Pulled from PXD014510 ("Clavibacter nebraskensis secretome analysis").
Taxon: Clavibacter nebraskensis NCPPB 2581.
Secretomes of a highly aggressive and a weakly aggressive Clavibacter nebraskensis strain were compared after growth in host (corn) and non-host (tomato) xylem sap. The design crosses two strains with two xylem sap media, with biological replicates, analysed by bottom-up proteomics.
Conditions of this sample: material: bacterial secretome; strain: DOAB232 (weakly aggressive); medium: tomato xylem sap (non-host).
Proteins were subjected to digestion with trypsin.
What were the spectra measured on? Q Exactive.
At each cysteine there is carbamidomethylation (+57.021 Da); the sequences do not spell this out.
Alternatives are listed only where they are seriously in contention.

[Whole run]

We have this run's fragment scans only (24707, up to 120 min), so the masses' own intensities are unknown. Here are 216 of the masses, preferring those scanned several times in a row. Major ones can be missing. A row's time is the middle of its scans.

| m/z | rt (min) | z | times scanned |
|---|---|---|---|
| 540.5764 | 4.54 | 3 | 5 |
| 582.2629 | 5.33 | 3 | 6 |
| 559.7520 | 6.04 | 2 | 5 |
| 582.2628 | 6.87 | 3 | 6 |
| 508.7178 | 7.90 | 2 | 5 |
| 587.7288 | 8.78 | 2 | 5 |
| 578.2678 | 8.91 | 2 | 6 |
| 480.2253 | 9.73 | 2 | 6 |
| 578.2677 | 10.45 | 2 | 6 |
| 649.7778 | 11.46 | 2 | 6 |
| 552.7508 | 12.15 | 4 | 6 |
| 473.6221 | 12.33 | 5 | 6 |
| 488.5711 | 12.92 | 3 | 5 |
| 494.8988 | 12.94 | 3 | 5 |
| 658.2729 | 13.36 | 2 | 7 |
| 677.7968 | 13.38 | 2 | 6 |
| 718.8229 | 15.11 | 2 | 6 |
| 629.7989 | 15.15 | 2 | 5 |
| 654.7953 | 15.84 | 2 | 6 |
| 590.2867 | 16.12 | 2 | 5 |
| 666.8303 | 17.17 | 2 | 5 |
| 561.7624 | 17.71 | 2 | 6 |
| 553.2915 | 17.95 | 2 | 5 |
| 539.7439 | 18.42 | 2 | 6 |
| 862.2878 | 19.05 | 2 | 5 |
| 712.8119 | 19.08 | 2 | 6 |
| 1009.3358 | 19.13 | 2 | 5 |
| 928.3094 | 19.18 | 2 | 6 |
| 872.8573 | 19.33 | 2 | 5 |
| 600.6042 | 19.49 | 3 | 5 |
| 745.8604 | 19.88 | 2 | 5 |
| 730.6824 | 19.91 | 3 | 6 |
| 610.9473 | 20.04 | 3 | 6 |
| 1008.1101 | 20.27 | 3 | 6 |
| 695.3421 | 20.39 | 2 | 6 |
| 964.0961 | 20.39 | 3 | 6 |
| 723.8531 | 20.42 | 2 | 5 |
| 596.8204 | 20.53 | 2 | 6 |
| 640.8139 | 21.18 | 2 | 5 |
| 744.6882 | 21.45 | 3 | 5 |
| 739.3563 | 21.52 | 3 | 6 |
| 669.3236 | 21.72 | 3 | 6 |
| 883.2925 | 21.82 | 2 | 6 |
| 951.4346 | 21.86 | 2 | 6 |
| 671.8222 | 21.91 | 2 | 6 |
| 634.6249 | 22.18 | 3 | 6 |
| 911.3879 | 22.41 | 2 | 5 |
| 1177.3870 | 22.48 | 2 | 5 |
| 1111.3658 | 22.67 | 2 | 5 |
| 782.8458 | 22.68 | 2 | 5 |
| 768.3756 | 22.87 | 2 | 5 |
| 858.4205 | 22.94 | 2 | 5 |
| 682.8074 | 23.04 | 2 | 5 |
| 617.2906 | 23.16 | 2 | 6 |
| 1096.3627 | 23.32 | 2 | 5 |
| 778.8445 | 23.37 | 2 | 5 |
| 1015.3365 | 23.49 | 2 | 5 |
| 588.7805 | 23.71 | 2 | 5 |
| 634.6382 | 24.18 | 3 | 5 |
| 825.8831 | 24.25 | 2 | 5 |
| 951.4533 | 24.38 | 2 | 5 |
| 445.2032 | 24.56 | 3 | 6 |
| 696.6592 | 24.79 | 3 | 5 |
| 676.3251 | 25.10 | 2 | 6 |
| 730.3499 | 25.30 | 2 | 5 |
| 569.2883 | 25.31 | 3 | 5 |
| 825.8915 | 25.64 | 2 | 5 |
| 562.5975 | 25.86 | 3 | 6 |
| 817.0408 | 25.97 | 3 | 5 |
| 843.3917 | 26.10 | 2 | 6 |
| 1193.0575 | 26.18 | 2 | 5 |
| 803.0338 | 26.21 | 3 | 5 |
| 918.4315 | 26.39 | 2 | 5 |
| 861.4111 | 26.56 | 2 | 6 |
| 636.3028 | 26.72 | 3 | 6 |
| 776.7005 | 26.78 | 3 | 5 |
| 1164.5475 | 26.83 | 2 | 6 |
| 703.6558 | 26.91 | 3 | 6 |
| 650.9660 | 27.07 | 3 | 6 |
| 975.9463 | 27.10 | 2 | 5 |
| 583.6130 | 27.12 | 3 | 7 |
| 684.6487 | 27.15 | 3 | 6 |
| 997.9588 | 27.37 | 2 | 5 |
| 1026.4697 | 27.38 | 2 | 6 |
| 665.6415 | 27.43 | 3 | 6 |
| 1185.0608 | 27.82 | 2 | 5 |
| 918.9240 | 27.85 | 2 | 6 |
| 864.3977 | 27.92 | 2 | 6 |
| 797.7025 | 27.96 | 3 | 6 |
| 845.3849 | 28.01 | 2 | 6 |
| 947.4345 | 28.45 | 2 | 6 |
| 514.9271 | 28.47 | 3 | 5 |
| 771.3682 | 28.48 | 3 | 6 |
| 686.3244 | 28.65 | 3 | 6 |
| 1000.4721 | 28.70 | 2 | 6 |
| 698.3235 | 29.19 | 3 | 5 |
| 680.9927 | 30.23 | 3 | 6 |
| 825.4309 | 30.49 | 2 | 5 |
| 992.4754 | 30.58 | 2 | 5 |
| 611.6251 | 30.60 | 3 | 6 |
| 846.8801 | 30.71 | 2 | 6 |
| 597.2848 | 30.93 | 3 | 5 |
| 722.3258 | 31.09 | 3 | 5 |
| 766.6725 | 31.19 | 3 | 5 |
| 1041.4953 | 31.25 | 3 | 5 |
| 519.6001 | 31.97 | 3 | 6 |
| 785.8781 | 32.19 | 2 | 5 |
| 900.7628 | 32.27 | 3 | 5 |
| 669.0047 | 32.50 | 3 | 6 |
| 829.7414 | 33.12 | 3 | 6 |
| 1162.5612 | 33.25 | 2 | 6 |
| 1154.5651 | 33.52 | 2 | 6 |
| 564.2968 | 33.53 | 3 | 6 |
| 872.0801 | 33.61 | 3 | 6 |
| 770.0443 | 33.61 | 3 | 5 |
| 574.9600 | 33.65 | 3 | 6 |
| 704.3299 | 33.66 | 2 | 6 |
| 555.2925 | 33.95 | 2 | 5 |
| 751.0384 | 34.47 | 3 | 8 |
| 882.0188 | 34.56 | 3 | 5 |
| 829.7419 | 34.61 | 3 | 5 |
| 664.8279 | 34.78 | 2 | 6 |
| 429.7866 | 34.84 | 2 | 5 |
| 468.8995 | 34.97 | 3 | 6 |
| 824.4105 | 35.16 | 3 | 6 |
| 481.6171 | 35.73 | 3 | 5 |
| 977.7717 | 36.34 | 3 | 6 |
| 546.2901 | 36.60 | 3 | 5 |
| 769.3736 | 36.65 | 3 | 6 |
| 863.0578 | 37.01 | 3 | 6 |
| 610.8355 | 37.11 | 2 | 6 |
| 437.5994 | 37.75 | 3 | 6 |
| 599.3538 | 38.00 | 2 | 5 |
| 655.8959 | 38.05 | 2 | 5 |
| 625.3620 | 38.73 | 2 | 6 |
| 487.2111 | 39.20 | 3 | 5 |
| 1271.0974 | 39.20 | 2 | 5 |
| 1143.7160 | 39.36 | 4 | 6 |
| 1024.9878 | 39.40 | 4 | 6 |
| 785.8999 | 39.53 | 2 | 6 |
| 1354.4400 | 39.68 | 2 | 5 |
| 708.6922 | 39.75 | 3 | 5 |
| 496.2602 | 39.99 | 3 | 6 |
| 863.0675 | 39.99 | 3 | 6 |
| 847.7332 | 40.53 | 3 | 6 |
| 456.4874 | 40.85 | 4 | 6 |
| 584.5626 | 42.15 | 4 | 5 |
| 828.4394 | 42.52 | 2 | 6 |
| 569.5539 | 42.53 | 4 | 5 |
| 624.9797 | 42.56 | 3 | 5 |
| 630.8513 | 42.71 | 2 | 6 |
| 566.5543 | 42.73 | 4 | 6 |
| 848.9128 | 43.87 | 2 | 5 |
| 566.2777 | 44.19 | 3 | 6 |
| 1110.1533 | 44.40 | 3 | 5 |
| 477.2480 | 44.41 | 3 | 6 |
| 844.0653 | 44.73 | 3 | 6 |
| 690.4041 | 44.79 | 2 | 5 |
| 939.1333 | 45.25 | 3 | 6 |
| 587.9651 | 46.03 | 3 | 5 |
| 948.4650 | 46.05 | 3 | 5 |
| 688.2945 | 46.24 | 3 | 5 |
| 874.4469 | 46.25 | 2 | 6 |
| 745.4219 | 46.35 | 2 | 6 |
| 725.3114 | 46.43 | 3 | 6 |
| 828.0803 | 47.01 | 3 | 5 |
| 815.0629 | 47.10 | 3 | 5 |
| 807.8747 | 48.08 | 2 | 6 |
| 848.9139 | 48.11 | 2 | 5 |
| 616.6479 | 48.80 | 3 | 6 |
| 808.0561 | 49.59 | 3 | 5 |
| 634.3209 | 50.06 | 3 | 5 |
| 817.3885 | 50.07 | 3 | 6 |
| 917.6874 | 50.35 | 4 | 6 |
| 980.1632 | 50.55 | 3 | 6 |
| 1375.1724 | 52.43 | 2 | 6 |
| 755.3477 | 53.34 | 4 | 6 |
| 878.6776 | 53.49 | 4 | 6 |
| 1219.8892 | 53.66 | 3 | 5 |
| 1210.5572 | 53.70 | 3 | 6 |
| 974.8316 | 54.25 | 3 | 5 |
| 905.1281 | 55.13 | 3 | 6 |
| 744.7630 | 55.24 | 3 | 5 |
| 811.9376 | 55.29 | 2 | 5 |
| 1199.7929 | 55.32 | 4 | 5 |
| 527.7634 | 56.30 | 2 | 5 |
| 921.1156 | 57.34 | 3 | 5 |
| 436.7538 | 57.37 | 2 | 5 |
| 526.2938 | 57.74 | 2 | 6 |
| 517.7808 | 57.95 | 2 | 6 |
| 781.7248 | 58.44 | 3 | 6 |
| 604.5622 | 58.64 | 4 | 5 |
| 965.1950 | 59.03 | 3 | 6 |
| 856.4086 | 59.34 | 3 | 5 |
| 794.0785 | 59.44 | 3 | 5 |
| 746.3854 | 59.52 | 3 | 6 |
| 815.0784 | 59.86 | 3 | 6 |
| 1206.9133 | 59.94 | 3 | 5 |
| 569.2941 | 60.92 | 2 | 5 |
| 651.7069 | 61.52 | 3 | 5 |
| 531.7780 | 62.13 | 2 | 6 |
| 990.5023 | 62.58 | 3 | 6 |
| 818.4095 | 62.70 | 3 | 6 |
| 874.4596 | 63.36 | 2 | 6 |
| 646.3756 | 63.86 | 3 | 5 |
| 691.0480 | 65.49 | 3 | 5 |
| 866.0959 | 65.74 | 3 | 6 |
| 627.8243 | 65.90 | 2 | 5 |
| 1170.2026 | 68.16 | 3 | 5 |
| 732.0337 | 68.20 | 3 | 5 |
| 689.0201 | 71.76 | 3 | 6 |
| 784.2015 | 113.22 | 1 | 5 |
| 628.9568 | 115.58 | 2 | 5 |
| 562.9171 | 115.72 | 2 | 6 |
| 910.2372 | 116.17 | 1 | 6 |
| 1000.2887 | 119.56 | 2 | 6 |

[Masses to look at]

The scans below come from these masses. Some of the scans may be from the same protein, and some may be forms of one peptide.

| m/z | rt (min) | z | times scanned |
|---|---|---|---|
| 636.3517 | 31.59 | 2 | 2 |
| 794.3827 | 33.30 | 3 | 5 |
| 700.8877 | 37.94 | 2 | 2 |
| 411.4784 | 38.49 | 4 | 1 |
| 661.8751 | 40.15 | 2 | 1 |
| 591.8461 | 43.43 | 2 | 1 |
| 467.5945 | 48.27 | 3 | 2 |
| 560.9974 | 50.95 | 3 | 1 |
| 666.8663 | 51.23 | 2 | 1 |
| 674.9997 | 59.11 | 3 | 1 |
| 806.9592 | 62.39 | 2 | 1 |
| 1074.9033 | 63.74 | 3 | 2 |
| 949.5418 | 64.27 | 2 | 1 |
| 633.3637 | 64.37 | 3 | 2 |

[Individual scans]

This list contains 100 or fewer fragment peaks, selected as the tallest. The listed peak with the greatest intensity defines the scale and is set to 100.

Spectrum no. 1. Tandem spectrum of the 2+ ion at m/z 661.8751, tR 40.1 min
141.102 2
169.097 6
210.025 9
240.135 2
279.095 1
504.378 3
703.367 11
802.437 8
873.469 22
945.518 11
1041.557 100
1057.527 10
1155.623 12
Identified fragments:
mz,ion
703.367,y6
802.437,y7
873.469,y8
1041.557,y10
169.097,b2
141.102,a2
Best candidate: APLPAAVAEQVTR, probability 90%

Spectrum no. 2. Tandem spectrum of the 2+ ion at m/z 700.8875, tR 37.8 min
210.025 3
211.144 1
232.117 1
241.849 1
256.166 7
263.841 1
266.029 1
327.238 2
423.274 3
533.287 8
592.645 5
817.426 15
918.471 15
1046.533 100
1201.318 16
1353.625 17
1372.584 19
Identified fragments:
mz,ion
533.287,y5
817.426,y8
918.471,y9
1046.533,y11
256.166,b3
Best candidate: VGVVGATGQVGAVMR, probability 90%

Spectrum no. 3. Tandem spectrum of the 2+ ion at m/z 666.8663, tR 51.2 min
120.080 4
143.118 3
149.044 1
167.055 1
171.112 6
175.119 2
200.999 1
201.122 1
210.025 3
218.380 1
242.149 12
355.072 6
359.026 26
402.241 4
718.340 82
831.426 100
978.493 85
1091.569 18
Identified fragments:
mz,ion
175.119,y1
402.241,y3
718.340,y6
831.426,y7
978.493,y8
1091.569,y9
171.112,b2
242.149,b3
143.118,a2
201.122,int. IS
120.080,Imm-F
Best candidate: GLALFISNDNLR, probability 99%

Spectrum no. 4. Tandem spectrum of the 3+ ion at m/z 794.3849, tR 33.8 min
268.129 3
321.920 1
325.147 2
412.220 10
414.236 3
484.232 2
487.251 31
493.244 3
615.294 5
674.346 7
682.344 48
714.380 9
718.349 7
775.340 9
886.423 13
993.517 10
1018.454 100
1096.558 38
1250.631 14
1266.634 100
Identified fragments: none
Best candidate: unidentified

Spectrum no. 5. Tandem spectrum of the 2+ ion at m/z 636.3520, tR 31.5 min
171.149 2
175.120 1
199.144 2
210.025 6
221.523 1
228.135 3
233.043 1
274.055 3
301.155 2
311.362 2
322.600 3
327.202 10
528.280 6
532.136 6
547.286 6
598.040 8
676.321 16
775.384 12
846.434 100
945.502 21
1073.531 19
Identified fragments:
mz,ion
175.120,y1
547.286,y5
676.321,y6
775.384,y7
846.434,y8
945.502,y9
199.144,b2
327.202,b3
528.280,y10-H2O++
171.149,a2
228.135,int. VQ
Best candidate: VVQVAVETVGDR, probability 99%

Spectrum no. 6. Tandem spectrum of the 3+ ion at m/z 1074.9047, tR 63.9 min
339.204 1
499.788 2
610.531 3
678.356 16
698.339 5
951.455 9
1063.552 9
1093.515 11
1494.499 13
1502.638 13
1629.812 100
Identified fragments:
mz,ion
678.356,y6
951.455,y9
1093.515,y11
1629.812,y16
339.204,int. PLQ
Best candidate: AIELLATAPGVELSDIPTPLQAAGTDPSYVGR, probability 60%

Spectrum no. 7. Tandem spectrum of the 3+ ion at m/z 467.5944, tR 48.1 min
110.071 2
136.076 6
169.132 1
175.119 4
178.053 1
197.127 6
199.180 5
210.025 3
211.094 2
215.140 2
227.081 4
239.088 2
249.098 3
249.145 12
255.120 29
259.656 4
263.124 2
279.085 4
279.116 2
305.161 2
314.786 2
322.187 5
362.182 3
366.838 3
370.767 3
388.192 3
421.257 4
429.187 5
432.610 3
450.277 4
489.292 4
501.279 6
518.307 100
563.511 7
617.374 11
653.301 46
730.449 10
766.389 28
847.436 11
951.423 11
Identified fragments:
mz,ion
175.119,y1
322.187,y2
421.257,y3
518.307,y4
259.656,y4++
617.374,y5
305.161,y2-NH3
501.279,y4-NH3
653.301,b5-H2O
766.389,b6-H2O
215.140,a2
169.132,int. VP-CO
197.127,int. VP
429.187,int. YQH
110.071,Imm-H
136.076,Imm-Y
Best candidate: ELYQHLVPVFR, probability 99%

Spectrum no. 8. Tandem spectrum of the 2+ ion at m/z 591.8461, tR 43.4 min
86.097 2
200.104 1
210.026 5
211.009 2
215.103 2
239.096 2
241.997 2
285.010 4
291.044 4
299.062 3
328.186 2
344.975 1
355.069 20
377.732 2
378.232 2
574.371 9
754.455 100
Identified fragments:
mz,ion
754.455,y6
377.732,y6++
215.103,b2
328.186,b3
86.097,Imm-L/I
Best candidate: VDLTPQLLQR, probability 90%

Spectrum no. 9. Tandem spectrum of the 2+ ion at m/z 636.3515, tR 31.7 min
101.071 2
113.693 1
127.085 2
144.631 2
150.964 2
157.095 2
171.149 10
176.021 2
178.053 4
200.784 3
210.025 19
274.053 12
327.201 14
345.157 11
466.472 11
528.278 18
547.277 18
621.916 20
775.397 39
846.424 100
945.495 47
Same precursor as scan 5 and at about the same time. The peaks in common include that scan's b3, y5, y7, y8 and y9.
Identified fragments:
mz,ion
547.277,y5
775.397,y7
846.424,y8
945.495,y9
327.201,b3
528.278,y10-H2O++
171.149,a2
157.095,int. VG
101.071,Imm-Q
Best candidate: VVQVAVETVGDR, probability 90%

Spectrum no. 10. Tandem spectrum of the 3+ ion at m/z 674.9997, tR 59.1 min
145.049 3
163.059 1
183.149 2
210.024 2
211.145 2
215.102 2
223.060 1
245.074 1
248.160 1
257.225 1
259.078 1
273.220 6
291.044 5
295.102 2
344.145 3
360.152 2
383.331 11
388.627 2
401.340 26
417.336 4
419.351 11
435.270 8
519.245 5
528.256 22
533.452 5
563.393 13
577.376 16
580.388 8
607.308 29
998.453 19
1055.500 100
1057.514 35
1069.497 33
Identified fragments:
mz,ion
248.160,y2
607.308,y5
998.453,y8
1069.497,y9
215.102,b2
344.145,b3
360.152,int. PFD
Best candidate: VDEVGLPIMAYNNPFDTK, probability 90%

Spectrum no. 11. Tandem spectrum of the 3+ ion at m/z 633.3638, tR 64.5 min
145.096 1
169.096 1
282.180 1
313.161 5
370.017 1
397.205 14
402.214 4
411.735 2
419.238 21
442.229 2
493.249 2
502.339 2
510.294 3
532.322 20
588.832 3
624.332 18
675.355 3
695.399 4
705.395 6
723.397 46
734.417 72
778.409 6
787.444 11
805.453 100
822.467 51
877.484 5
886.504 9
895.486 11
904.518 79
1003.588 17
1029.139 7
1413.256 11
Identified fragments:
mz,ion
419.238,y3
532.322,y4
734.417,y6
805.453,y7
904.518,y8
1003.588,y9
895.486,b10
402.214,y3-NH3
787.444,y7-H2O
886.504,y8-H2O
778.409,b9-H2O
145.096,a2
169.096,int. AP
282.180,int. PAL
397.205,int. PALD
510.294,int. PALDL
Best candidate: TAPALDLGGVVVATTLPFR, probability 90%

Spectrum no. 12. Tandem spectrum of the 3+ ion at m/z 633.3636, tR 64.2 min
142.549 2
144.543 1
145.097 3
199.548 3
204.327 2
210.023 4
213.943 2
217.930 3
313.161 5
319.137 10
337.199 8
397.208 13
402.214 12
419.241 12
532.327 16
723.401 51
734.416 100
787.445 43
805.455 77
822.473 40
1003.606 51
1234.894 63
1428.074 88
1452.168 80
Same precursor as scan 11 and at about the same time. Recurring here: scan 11's y3, y4, y6, y7 and y9.
Identified fragments:
mz,ion
419.241,y3
532.327,y4
734.416,y6
805.455,y7
1003.606,y9
402.214,y3-NH3
787.445,y7-H2O
145.097,a2
397.208,int. PALD
Best candidate: TAPALDLGGVVVATTLPFR, probability 90%

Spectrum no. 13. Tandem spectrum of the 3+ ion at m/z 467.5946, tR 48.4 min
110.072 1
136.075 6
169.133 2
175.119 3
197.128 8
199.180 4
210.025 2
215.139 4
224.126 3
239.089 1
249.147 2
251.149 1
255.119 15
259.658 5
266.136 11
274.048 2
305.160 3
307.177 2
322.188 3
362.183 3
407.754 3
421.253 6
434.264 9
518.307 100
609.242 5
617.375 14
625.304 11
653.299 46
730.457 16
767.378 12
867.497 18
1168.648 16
Same precursor as scan 7 and at about the same time. The peaks in common include scan 7's y1, y2, y3, y4, y4++ and y5.
Identified fragments:
mz,ion
175.119,y1
322.188,y2
421.253,y3
518.307,y4
259.658,y4++
617.375,y5
730.457,y6
434.264,y7++
305.160,y2-NH3
653.299,b5-H2O
767.378,b6-NH3
215.139,a2
169.133,int. VP-CO
197.128,int. VP
251.149,int. HL
110.072,Imm-H
136.075,Imm-Y
Best candidate: ELYQHLVPVFR, probability 99%

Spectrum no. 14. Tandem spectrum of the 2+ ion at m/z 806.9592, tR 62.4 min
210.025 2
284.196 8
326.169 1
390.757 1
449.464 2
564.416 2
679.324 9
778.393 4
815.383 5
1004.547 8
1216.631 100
Identified fragments:
mz,ion
679.324,y6
778.393,y7
1004.547,y9
1216.631,y11
284.196,b3
326.169,int. LPD
Best candidate: ILGLPDLLVSGTCVR, probability 90%

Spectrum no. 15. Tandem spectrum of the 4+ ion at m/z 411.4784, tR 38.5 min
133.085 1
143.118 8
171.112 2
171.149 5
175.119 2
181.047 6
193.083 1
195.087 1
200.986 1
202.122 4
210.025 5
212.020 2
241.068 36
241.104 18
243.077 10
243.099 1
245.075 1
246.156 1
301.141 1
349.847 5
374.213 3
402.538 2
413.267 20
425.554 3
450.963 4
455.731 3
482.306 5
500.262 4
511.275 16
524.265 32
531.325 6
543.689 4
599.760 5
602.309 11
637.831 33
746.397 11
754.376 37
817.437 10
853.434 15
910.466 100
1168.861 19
Identified fragments:
mz,ion
175.119,y1
246.156,y2
374.213,y3
511.275,y4
754.376,y6
853.434,y7
910.466,y8
455.731,y8++
524.265,y9++
349.847,y9+++
602.309,y11++
637.831,y12++
425.554,y12+++
171.112,b2
143.118,a2
195.087,int. HG
Best candidate: GIVVAGVHGVGWHQAR, probability 99%

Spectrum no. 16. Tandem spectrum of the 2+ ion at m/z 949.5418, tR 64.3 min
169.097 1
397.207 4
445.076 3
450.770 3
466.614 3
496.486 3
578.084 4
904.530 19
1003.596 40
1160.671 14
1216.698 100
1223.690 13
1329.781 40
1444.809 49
Identified fragments:
mz,ion
1003.596,y9
1216.698,y12
1329.781,y13
1444.809,y14
169.097,int. AP
397.207,int. PALD
Best candidate: TAPALDLGGVVVATTLPFR, probability 90%

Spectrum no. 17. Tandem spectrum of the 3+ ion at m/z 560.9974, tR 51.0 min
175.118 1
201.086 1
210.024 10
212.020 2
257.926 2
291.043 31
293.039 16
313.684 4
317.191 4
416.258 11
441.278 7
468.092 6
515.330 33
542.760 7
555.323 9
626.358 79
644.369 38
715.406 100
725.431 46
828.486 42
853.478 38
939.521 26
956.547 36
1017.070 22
Identified fragments:
mz,ion
175.118,y1
317.191,y3
416.258,y4
515.330,y5
644.369,y6
715.406,y7
828.486,y8
956.547,y9
441.278,b5
555.323,b6
626.358,b7
313.684,b7++
725.431,b8
853.478,b9
939.521,y9-NH3
201.086,int. AE
Best candidate: KGAALNAVQIAEVVAAR, probability 99%

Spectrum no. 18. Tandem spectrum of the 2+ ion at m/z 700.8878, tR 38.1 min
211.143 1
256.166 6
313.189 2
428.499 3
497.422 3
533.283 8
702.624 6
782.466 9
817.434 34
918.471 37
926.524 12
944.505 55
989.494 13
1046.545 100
The same precursor as scan 2 and at about the same time. The peaks in common include that scan's b3, y5, y8, y9 and y11.
Identified fragments:
mz,ion
533.283,y5
817.434,y8
918.471,y9
1046.545,y11
256.166,b3
313.189,int. GVVG
Best candidate: VGVVGATGQVGAVMR, probability 90%

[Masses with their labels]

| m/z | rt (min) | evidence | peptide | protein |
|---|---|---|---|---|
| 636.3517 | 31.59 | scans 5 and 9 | VVQVAVETVGDR | dapX |
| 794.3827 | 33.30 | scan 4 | not assigned | - |
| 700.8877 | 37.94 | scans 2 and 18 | VGVVGATGQVGAVMR | asdA |
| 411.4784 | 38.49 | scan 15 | GIVVAGVHGVGWHQAR | dapX |
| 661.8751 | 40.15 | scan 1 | APLPAAVAEQVTR | dapX |
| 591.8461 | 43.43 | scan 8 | VDLTPQLLQR | dapX |
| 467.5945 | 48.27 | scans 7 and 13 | ELYQHLVPVFR | dapX |
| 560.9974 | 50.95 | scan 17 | KGAALNAVQIAEVVAAR | asdA |
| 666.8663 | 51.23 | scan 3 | GLALFISNDNLR | asdA |
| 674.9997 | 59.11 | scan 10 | VDEVGLPIMAYNNPFDTK | dapX |
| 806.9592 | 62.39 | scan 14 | ILGLPDLLVSGTCVR | asdA |
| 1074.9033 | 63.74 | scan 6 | AIELLATAPGVELSDIPTPLQAAGTDPSYVGR (uncertain) | asdA, if the peptide is right |
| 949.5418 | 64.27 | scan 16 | TAPALDLGGVVVATTLPFR | dapX |
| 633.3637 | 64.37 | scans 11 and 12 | TAPALDLGGVVVATTLPFR | dapX |

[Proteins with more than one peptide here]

- Scans 1, 5, 7, 8, 9, 10, 11, 12, 13, 15 and 16: 7 peptides of Dihydrodipicolinate synthase (dapX, A0AAI9EJQ2). These scans cover residues 2-20, 71-98, 134-161, 240-250 and 281-293 of its 305 residues.
- Scans 2, 3, 14, 17 and 18: 4 peptides of Aspartate-semialdehyde dehydrogenase (asdA, A0AAI8ZGG6). These scans cover residues 21-35, 254-268 and 335-363 of its 364 residues. Scan 6 may belong here too.